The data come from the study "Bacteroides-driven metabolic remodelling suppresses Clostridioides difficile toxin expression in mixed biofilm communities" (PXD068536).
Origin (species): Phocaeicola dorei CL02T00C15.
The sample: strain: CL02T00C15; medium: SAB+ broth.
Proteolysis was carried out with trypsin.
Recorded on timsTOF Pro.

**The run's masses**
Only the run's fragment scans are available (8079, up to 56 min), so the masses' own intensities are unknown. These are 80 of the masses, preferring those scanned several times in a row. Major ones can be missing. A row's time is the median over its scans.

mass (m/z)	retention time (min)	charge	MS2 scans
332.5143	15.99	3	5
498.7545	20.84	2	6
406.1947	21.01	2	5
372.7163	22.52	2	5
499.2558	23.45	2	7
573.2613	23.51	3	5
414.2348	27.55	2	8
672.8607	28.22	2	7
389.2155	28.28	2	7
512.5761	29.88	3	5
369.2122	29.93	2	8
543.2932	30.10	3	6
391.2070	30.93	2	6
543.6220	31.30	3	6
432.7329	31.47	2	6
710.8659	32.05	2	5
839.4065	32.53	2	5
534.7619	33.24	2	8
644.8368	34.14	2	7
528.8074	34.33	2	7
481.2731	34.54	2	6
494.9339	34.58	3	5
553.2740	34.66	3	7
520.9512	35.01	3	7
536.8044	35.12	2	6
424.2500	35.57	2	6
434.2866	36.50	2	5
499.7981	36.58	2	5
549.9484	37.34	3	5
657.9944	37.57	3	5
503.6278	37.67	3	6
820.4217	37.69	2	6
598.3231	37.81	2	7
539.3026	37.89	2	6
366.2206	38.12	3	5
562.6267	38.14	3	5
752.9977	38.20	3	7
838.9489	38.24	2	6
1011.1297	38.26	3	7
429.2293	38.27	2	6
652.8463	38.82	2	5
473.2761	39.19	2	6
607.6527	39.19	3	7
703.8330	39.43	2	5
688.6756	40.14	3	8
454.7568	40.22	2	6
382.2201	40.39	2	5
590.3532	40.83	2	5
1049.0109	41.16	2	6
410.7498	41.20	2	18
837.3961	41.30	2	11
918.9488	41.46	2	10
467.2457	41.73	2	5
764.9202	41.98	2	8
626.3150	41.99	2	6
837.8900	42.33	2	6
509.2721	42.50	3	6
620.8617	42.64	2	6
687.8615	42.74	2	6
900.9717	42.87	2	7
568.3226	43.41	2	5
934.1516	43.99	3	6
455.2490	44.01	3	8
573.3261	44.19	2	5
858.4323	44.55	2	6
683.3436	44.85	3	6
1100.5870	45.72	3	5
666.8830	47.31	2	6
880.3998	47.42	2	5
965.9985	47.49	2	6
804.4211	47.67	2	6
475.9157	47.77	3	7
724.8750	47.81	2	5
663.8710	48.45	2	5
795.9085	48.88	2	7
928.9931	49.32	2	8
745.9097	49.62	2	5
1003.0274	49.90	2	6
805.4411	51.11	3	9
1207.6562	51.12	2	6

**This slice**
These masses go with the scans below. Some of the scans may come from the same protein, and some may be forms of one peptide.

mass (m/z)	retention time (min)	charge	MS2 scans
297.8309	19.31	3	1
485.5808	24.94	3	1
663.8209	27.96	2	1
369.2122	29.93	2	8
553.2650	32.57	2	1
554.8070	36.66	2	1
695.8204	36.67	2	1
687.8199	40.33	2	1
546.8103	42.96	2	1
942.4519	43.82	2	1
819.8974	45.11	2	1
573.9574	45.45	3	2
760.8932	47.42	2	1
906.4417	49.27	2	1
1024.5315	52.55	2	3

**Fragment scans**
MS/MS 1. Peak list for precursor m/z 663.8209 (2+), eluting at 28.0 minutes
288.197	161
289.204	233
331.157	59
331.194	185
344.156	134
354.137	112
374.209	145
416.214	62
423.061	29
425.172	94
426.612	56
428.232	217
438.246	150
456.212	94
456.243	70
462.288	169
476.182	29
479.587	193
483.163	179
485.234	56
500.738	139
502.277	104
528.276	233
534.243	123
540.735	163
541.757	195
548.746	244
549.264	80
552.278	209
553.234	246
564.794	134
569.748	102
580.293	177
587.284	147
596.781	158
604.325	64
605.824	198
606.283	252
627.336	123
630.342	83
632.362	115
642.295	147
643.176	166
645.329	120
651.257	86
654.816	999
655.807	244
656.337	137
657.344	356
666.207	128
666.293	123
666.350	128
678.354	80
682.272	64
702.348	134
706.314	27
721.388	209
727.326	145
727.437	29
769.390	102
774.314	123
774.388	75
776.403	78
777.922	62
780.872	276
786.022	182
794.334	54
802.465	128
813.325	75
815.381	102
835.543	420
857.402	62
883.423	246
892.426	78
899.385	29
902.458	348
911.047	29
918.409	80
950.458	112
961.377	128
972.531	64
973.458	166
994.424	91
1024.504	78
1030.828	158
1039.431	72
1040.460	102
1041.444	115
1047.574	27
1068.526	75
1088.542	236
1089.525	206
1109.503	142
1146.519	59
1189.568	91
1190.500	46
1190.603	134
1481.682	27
Suggested sequence: HTDAQEELDIR (near certain, 99%)
Matched peaks: 288.197 is y2; 354.137 is b3; 425.172 is b4; 553.234 is b5; 627.336 is y5-H2O; 654.816 is prec-H2O++; 682.272 is b6; 774.388 is y6; 902.458 is y7; 1039.431 is b9; 1088.542 is y9; 1189.568 is y10

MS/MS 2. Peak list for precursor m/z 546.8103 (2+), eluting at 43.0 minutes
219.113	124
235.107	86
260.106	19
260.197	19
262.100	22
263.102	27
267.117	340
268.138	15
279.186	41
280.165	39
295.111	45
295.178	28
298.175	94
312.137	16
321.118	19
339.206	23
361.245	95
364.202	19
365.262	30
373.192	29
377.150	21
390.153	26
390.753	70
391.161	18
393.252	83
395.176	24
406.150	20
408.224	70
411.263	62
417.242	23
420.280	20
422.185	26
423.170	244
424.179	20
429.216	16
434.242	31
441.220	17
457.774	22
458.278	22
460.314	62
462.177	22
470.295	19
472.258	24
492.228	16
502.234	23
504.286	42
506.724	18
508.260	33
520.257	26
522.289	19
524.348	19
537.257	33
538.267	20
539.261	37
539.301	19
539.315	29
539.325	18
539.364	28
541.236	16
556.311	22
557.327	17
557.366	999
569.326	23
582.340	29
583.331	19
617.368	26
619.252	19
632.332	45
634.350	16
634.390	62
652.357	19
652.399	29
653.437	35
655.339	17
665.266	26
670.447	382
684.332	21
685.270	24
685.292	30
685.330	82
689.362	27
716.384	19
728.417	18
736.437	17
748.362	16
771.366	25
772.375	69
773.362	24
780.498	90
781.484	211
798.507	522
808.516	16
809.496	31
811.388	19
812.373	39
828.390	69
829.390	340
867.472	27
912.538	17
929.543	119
Suggested sequence: YMQIPVTIK (near certain, 99%)
Matched peaks: 260.106 is int(MQ); 260.197 is y2; 267.117 is a2; 279.186 is y5++; 280.165 is int(PVT-H2O); 295.111 is b2; 298.175 is int(PVT); 361.245 is y3; 373.192 is int(MQI); 390.753 is y7-H2O++; 395.176 is a3; 411.263 is int(IPVT); 423.170 is b3; 460.314 is y4; 557.366 is y5; 670.447 is y6; 780.498 is y7-H2O; 781.484 is y7-NH3; 798.507 is y7; 929.543 is y8
Probably co-isolated: DFGSFENFK/2 at m/z 545.75, with 263.102 is b2; 408.224 is y3; 684.332 is y5; 771.366 is y6; 828.390 is y7

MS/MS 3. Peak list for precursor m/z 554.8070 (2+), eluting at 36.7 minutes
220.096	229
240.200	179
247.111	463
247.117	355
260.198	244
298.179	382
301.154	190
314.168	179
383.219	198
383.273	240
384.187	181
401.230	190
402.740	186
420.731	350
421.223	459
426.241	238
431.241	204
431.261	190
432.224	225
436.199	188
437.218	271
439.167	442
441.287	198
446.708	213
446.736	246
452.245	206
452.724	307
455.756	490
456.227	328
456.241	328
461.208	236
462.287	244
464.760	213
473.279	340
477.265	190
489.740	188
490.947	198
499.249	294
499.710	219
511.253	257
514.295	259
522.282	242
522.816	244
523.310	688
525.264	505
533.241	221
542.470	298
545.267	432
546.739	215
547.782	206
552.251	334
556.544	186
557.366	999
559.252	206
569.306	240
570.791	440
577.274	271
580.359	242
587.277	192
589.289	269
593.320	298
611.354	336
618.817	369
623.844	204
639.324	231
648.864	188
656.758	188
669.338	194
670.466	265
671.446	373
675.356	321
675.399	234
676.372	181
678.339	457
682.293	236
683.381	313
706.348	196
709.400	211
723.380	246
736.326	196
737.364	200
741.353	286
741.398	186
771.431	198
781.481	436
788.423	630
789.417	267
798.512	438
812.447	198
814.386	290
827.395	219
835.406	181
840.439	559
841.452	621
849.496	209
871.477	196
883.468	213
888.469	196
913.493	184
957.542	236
Compared with scan 2, this peptide measures about 15.99 Da heavier. The peaks in common include scan 2's y2, y5 and y7. Moved by the same mass: scan 2's b3 to 439.167.
Suggested sequence: YM[+15.9949]QIPVTIK (very likely, 90%)
Matched peaks: 247.111 is b2-CH4SO; 260.198 is y2; 439.167 is b3; 464.760 is y8-NH3++; 473.279 is y8++; 552.251 is b4; 557.366 is y5; 781.481 is y7-NH3; 798.512 is y7

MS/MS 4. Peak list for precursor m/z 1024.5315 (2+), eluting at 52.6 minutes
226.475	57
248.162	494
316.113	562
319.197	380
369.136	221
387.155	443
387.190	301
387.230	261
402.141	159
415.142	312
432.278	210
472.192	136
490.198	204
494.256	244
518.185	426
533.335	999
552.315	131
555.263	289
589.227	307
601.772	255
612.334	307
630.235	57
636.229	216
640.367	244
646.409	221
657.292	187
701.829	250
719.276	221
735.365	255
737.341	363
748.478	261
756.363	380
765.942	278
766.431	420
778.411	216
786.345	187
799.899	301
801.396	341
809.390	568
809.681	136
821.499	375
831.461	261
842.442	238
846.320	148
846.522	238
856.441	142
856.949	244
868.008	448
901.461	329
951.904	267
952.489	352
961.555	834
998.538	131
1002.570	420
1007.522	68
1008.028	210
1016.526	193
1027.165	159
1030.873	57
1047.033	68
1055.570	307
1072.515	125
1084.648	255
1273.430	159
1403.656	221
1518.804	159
Suggested sequence: DAEAMAEQLKDVTLTIATK (near certain, 99%)
Matched peaks: 248.162 is y2; 316.113 is b3; 319.197 is y3; 369.136 is b4-H2O; 387.155 is b4; 432.278 is y4; 490.198 is a5; 518.185 is b5; 533.335 is y5; 589.227 is b6; 601.772 is b11++; 646.409 is y6; 701.829 is b13++; 765.942 is y14++; 799.899 is b15-H2O++; 831.461 is y15++; 846.320 is b8; 846.522 is y8; 856.441 is b16-H2O++; 856.949 is b16-H2O++ isotope; 961.555 is y9

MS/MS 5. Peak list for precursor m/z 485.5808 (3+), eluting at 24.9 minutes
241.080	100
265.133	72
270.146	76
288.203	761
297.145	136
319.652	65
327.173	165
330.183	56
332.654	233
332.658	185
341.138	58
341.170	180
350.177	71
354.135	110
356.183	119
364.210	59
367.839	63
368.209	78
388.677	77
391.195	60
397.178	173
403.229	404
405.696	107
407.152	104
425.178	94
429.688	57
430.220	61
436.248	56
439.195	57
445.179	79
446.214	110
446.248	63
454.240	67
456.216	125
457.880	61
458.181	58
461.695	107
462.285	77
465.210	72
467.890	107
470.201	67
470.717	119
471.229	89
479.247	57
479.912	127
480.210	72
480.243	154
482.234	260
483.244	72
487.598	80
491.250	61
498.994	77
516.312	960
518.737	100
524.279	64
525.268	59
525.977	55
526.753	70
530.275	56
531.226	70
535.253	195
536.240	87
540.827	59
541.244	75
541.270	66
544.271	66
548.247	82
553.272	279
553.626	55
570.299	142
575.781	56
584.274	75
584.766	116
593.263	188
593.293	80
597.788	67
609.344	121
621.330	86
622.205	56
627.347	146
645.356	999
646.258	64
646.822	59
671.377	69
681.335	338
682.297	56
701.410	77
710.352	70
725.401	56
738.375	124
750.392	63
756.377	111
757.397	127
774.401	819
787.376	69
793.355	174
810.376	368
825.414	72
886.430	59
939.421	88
Relative to scan 1, this peptide measures about 128.09 Da heavier. Shared peaks include that scan's y2 and y6. Moved by the same mass: scan 1's b3 to 482.234 (b4 here), b4 to 553.272 (b5 here), b5 to 681.335 (b6 here), b6 to 810.376 (b7 here).
Suggested sequence: KHTDAQEELDIR (near certain, 99%)
Matched peaks: 288.203 is y2; 332.658 is b6-NH3++; 341.170 is b6++; 350.177 is b3-NH3; 397.178 is b7-NH3++; 403.229 is y3; 405.696 is b7++; 425.178 is int(HTDA); 454.240 is a4; 461.695 is b8-NH3++; 465.210 is b4-NH3; 479.912 is prec-NH3+++; 480.243 is prec-NH3+++ isotope; 482.234 is b4; 516.312 is y4; 526.753 is b9++; 535.253 is b5-H2O; 536.240 is b5-NH3; 553.272 is b5; 584.274 is b10++; 627.347 is y5-H2O; 645.356 is y5; 681.335 is b6; 756.377 is y6-H2O; 774.401 is y6; 793.355 is b7-NH3; 810.376 is b7; 939.421 is b8

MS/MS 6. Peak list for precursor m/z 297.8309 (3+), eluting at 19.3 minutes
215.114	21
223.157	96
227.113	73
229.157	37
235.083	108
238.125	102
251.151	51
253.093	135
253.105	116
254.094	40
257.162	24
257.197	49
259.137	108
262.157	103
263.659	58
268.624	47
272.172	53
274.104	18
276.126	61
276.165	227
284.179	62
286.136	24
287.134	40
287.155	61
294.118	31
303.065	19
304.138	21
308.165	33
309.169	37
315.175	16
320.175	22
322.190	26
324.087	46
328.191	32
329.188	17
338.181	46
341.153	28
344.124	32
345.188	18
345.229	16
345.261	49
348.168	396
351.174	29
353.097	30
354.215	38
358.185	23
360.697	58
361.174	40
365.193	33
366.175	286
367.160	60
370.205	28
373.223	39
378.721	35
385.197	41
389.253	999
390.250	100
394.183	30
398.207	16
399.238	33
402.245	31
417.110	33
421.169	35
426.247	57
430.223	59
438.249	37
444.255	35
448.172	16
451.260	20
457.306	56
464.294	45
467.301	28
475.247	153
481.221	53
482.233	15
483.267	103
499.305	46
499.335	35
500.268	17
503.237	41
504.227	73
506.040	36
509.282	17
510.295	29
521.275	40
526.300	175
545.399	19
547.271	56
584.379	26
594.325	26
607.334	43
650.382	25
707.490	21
Suggested sequence: HDLHLTR (very likely, 90%)
Matched peaks: 223.157 is int(LH-CO); 235.083 is b2-H2O; 251.151 is int(LH); 253.093 is b2; 259.137 is y2-NH3; 263.659 is y4++; 276.165 is y2; 338.181 is a3; 348.168 is b3-H2O; 366.175 is b3; 389.253 is y3; 503.237 is b4; 509.282 is y4-NH3; 526.300 is y4

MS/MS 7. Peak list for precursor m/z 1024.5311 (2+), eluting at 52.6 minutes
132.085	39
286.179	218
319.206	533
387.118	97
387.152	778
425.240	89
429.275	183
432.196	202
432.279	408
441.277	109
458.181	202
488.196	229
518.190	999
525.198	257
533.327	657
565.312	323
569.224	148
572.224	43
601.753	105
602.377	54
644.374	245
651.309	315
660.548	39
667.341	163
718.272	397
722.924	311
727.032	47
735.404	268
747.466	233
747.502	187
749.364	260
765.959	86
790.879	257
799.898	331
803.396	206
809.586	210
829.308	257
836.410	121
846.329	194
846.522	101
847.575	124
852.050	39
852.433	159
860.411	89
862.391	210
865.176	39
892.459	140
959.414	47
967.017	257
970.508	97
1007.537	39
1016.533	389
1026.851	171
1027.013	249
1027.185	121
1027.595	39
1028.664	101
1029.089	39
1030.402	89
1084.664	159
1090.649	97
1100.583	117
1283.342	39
Same precursor as scan 4 and at about the same time. The peaks in common include that scan's b4, b5, b8, y4, y5 and y8.
Suggested sequence: DAEAMAEQLKDVTLTIATK (near certain, 99%)
Matched peaks: 387.152 is b4; 432.279 is y4; 518.190 is b5; 533.327 is y5; 651.309 is b12++; 718.272 is b7; 747.466 is y7; 749.364 is b14-H2O++; 799.898 is b15-H2O++; 829.308 is b8-NH3; 846.329 is b8; 846.522 is y8; 959.414 is b9; 967.017 is y18++

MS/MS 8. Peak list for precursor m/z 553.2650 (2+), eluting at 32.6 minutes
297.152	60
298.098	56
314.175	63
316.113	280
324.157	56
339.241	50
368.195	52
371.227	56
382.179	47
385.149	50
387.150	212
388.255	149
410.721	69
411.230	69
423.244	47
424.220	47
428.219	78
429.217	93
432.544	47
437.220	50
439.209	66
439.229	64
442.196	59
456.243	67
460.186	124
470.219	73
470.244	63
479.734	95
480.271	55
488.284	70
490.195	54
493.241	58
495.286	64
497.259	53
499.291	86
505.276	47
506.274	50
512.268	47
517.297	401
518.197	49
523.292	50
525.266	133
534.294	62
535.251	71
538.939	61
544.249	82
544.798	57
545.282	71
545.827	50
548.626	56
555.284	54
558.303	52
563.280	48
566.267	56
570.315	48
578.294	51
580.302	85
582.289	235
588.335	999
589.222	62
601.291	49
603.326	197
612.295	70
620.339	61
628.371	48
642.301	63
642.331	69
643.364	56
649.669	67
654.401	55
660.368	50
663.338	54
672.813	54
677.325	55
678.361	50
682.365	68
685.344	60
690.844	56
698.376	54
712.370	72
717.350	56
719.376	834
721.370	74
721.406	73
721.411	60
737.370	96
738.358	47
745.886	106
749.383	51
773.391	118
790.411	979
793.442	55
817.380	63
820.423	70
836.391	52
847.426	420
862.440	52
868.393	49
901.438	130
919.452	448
Against scan 4, the neutral mass is about 942.53 Da lighter. The peaks in common include that scan's b3, b4, b5 and b6.
Suggested sequence: DAEAMAEQLK (near certain, 99%)
Matched peaks: 298.098 is b3-H2O; 316.113 is b3; 371.227 is y3-NH3; 387.150 is b4; 388.255 is y3; 460.186 is int(MAEQ); 490.195 is a5; 499.291 is y4-H2O; 517.297 is y4; 518.197 is b5; 588.335 is y5; 589.222 is b6; 719.376 is y6; 773.391 is y7-NH3; 790.411 is y7; 901.438 is y8-H2O; 919.452 is y8

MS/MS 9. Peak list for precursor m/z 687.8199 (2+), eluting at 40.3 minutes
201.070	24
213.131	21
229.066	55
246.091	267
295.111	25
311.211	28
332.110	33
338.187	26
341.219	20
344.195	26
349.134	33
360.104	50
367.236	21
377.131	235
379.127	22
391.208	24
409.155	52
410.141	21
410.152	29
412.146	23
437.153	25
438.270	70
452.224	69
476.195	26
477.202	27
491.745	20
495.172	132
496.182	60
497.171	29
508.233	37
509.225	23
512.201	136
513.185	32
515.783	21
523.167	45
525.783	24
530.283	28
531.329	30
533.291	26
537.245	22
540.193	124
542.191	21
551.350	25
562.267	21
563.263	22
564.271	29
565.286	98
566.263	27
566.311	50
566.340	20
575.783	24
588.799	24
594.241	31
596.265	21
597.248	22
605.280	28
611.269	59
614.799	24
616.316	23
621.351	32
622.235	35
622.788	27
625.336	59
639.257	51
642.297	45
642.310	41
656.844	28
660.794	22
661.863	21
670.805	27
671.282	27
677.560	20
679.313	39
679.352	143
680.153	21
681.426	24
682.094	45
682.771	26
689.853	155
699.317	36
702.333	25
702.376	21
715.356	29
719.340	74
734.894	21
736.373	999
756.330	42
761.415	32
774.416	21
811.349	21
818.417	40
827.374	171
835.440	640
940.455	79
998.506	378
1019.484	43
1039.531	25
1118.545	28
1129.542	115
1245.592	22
Suggested sequence: MNMYVGNLNYR (near certain, 99%)
Matched peaks: 229.066 is b2-NH3; 246.091 is b2; 295.111 is int(MY); 349.134 is a3; 360.104 is b3-NH3; 377.131 is b3; 409.155 is int(NMY); 452.224 is y3; 512.201 is a4; 523.167 is b4-NH3; 540.193 is b4; 611.269 is a5; 622.235 is b5-NH3; 639.257 is b5; 679.352 is y5; 719.340 is y6-NH3; 736.373 is y6; 818.417 is y7-NH3; 835.440 is y7; 998.506 is y8; 1129.542 is y9

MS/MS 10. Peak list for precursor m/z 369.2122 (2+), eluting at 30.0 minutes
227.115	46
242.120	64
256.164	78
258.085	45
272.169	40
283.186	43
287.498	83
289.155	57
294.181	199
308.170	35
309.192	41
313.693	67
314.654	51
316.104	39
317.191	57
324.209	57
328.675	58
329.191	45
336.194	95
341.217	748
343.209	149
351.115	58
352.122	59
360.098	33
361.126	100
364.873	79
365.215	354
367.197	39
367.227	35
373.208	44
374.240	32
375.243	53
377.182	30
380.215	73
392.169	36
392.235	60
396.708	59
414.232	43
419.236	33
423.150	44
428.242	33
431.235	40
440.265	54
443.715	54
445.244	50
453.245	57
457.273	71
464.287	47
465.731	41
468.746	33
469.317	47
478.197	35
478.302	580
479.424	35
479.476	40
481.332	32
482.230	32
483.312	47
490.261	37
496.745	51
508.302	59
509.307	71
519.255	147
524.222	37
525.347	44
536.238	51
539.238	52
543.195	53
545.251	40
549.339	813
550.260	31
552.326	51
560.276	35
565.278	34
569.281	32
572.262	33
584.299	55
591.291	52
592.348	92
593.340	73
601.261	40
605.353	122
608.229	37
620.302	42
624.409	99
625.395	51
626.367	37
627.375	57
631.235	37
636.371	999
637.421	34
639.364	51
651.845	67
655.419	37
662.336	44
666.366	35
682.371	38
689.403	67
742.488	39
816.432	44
Suggested sequence: TSALAFK (near certain, 98%)
Matched peaks: 256.164 is int(ALA); 294.181 is y2; 365.215 is y3; 373.208 is b4; 478.302 is y4; 549.339 is y5; 636.371 is y6

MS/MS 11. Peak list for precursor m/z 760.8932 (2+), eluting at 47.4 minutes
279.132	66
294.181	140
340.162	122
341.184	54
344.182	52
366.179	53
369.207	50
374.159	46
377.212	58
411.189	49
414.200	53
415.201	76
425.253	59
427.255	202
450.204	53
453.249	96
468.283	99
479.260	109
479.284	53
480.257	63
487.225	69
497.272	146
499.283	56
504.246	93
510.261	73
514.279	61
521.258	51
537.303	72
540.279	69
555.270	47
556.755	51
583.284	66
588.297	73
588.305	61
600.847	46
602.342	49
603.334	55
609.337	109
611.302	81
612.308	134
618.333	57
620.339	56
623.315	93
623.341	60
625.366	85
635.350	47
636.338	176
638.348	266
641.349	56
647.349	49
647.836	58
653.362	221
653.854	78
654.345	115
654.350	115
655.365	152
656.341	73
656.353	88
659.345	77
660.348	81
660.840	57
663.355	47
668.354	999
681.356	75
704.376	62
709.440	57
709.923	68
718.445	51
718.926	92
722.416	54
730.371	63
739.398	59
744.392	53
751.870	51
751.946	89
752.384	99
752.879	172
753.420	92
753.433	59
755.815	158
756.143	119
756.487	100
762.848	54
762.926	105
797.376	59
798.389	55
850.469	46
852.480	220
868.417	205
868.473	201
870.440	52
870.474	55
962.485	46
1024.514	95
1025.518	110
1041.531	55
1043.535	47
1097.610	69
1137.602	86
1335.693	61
Suggested sequence: GQPTIGVAWTTDFK (near certain, 99%)
Matched peaks: 294.181 is y2; 366.179 is b4-H2O; 468.283 is int(PTIGV); 479.260 is b5-H2O; 497.272 is b5; 504.246 is y9-NH3++; 510.261 is y4; 611.302 is y5; 625.366 is a7; 635.350 is b7-H2O; 636.338 is b7-NH3; 653.362 is b7; 659.345 is y12-H2O++; 668.354 is y12++; 752.384 is prec-NH3++; 797.376 is y6; 868.417 is y7; 1024.514 is y9; 1025.518 is y9 isotope; 1137.602 is y10; 1335.693 is y12

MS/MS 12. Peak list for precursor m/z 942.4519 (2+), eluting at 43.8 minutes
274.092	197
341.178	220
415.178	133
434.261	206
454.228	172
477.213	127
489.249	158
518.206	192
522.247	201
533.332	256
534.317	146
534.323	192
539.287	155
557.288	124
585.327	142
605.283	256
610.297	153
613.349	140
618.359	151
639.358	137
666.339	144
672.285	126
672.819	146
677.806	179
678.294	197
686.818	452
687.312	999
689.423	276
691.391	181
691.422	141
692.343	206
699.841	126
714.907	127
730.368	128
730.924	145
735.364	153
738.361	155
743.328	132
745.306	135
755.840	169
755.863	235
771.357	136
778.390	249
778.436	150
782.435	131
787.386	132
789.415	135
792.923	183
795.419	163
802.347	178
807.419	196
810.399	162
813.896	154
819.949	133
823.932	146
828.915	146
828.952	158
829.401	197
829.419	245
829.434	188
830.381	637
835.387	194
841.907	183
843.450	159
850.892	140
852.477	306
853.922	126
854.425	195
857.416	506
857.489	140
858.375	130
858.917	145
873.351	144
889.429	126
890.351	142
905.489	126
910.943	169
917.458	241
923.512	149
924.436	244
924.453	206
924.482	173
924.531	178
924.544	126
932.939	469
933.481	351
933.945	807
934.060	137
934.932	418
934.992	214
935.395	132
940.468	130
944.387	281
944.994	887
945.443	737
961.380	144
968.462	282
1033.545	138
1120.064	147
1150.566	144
Suggested sequence: EGDLEQAM[+15.9949]AAYGVVTSVK (very likely, 90%)
Matched peaks: 415.178 is b4; 434.261 is y4; 533.332 is y5; 672.285 is b6; 689.423 is y7; 735.364 is y14++; 743.328 is b7; 852.477 is y8; 890.351 is b8; 905.489 is y9-H2O; 923.512 is y9; 933.945 is prec-NH3++; 961.380 is b9

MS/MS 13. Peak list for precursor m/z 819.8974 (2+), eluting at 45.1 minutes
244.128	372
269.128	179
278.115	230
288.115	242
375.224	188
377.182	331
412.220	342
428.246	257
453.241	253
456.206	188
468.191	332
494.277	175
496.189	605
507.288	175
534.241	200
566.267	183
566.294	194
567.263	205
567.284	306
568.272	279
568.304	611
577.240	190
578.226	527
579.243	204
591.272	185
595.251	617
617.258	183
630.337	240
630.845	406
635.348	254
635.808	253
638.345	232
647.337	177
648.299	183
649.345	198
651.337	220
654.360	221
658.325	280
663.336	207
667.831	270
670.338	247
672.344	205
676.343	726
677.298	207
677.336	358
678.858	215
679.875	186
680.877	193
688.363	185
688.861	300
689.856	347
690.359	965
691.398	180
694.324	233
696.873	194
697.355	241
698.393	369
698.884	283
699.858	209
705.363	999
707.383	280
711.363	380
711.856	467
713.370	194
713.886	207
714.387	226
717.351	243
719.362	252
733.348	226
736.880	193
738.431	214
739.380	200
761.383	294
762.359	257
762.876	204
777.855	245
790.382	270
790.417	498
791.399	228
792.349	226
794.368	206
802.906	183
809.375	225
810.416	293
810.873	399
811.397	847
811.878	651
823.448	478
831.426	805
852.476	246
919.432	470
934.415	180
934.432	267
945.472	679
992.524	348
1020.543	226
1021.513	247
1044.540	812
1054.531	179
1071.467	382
Suggested sequence: SMYNVVNPDMIVEK (very likely, 90%)
Matched peaks: 375.224 is y3; 468.191 is a4; 496.189 is b4; 567.263 is a5; 577.240 is b5-H2O; 578.226 is b5-NH3; 595.251 is b5; 677.298 is b6-NH3; 694.324 is b6; 717.351 is y6-NH3; 831.426 is y7; 945.472 is y8; 1044.540 is y9

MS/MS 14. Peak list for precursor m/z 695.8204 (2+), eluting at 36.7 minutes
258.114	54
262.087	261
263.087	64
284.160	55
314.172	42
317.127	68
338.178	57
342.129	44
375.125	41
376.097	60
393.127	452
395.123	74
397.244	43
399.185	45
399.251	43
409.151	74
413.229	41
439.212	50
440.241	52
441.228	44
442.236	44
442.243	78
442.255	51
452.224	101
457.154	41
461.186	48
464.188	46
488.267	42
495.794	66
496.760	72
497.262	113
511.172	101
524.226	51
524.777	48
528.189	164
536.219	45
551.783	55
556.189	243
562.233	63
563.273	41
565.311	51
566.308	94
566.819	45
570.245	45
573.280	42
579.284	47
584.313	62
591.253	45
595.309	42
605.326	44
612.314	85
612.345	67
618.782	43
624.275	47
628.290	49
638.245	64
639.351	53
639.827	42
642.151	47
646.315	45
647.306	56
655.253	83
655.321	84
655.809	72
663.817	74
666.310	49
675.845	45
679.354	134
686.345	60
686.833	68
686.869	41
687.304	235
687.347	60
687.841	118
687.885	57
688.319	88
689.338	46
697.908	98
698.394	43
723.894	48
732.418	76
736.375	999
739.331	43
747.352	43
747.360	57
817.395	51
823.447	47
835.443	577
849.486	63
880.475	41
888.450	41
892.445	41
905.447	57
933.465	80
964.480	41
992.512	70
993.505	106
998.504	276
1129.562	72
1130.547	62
Relative to scan 9, this peptide measures about 16.00 Da heavier. Recurring here: that scan's y3, y5, y6, y7, y8 and y9. Moved by the same mass: scan 9's b2 to 262.087, b3 to 393.127, b4 to 556.189, b5 to 655.253.
Suggested sequence: M[+15.9949]NMYVGNLNYR (very likely, 95%)
Matched peaks: 262.087 is b2; 338.178 is y2; 376.097 is b3-NH3; 393.127 is b3; 452.224 is y3; 556.189 is b4; 565.311 is y4; 655.253 is b5; 663.817 is prec-CH4SO++; 679.354 is y5; 687.304 is prec-NH3++; 736.375 is y6; 835.443 is y7; 998.504 is y8; 1129.562 is y9

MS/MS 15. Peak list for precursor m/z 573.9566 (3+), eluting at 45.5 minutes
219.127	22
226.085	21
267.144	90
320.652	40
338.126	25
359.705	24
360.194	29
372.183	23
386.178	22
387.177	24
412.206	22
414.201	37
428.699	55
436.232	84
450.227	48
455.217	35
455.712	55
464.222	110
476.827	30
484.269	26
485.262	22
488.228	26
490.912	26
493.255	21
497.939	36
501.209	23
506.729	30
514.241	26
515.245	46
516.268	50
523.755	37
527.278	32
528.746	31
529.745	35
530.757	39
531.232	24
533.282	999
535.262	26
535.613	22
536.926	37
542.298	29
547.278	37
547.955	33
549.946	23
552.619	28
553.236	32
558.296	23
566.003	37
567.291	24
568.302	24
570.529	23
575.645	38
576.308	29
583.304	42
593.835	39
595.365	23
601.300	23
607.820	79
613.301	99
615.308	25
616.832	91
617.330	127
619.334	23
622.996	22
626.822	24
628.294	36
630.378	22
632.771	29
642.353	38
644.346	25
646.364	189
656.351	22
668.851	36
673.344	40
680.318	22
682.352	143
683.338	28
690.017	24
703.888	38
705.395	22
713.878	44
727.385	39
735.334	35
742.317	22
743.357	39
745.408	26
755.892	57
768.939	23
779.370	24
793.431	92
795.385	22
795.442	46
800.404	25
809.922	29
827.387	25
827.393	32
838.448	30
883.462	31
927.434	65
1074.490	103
Suggested sequence: TFHQVENAFLPFNR (near certain, 99%)
Matched peaks: 267.144 is y4++; 386.178 is b3; 428.699 is b7++; 436.232 is y3; 455.217 is b8-H2O++; 455.712 is b8-NH3++; 464.222 is b8++; 514.241 is b4; 528.746 is b9-H2O++; 533.282 is y4; 613.301 is b5; 646.364 is y5; 727.385 is y12-H2O++; 793.431 is y6; 809.922 is y13++; 927.434 is b8; 1074.490 is b9

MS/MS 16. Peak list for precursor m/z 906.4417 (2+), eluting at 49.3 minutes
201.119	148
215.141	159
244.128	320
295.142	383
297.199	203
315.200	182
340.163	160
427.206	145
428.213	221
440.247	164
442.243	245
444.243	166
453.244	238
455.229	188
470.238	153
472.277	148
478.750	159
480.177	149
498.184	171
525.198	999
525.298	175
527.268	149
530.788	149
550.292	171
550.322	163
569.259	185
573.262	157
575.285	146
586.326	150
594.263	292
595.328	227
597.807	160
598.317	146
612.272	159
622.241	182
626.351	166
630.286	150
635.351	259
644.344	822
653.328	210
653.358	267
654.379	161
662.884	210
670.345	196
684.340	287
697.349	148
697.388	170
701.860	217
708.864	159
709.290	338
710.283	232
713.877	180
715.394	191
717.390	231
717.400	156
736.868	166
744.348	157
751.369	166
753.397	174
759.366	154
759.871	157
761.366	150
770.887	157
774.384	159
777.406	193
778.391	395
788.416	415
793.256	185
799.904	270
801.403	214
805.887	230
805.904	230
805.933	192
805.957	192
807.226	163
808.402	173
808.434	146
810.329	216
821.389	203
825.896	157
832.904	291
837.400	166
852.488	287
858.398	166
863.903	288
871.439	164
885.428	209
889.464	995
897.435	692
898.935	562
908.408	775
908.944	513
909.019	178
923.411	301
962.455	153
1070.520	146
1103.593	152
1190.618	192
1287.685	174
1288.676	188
Suggested sequence: FFDDPSTITEEEILR (near certain, 99%)
Matched peaks: 295.142 is b2; 525.198 is b4; 622.241 is b5; 644.344 is y11++; 701.860 is y12++; 709.290 is b6; 759.366 is y13++; 759.871 is y13++ isotope; 788.416 is y6; 810.329 is b7; 832.904 is y14++; 871.439 is y7-H2O; 889.464 is y7; 897.435 is prec-H2O++; 923.411 is b8; 1103.593 is y9; 1190.618 is y10; 1287.685 is y11

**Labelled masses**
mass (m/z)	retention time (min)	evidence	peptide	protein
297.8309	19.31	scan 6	HDLHLTR	fusA
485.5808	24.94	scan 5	KHTDAQEELDIR	DUF5033 domain-containing protein (A0A076IW22)
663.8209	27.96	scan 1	HTDAQEELDIR	DUF5033 domain-containing protein (A0A076IW22)
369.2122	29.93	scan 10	TSALAFK	fusA
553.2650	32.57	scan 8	DAEAMAEQLK	rplI
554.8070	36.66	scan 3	YM[+15.9949]QIPVTIK	DUF5033 domain-containing protein (A0A076IW22)
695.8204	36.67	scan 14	M[+15.9949]NMYVGNLNYR	RNA-binding protein (A0A4Q5HNJ4)
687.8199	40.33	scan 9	MNMYVGNLNYR	RNA-binding protein (A0A4Q5HNJ4)
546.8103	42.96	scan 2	YMQIPVTIK	DUF5033 domain-containing protein (A0A076IW22)
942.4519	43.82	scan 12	EGDLEQAM[+15.9949]AAYGVVTSVK	RNA-binding protein (A0A4Q5HNJ4)
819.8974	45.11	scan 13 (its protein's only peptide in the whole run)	SMYNVVNPDMIVEK	leuS (rests on one peptide)
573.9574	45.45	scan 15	TFHQVENAFLPFNR	Glycosidase (A0A412ZH55)
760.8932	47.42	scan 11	GQPTIGVAWTTDFK	Glycosidase (A0A412ZH55)
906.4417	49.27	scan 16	FFDDPSTITEEEILR	fusA
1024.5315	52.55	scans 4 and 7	DAEAMAEQLKDVTLTIATK	rplI

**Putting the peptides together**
- Scans 1, 2, 3 and 5: 3 peptides of DUF5033 domain-containing protein (E1I98_23340, A0A076IW22). These scans cover residues 77-88 and 177-185 of its 201 residues.
- Scans 4, 7 and 8: 2 peptides of Large ribosomal subunit protein bL9 (rplI, A0A5C6L934). These scans cover residues 64-82 of its 147 residues.
- Scans 6, 10 and 16: 3 peptides of Elongation factor G (fusA, A0A076IXG3). These scans cover residues 4-10, 233-247 and 313-319 of its 705 residues.
- Scans 9, 12 and 14: 2 peptides of RNA-binding protein (F2Y51_19880, A0A4Q5HNJ4). These scans cover residues 1-11 and 14-31 of its 81 residues.
- Scans 11 and 15: 2 peptides of Glycosidase (DWW04_06740, A0A412ZH55). These scans cover residues 129-156 of its 333 residues.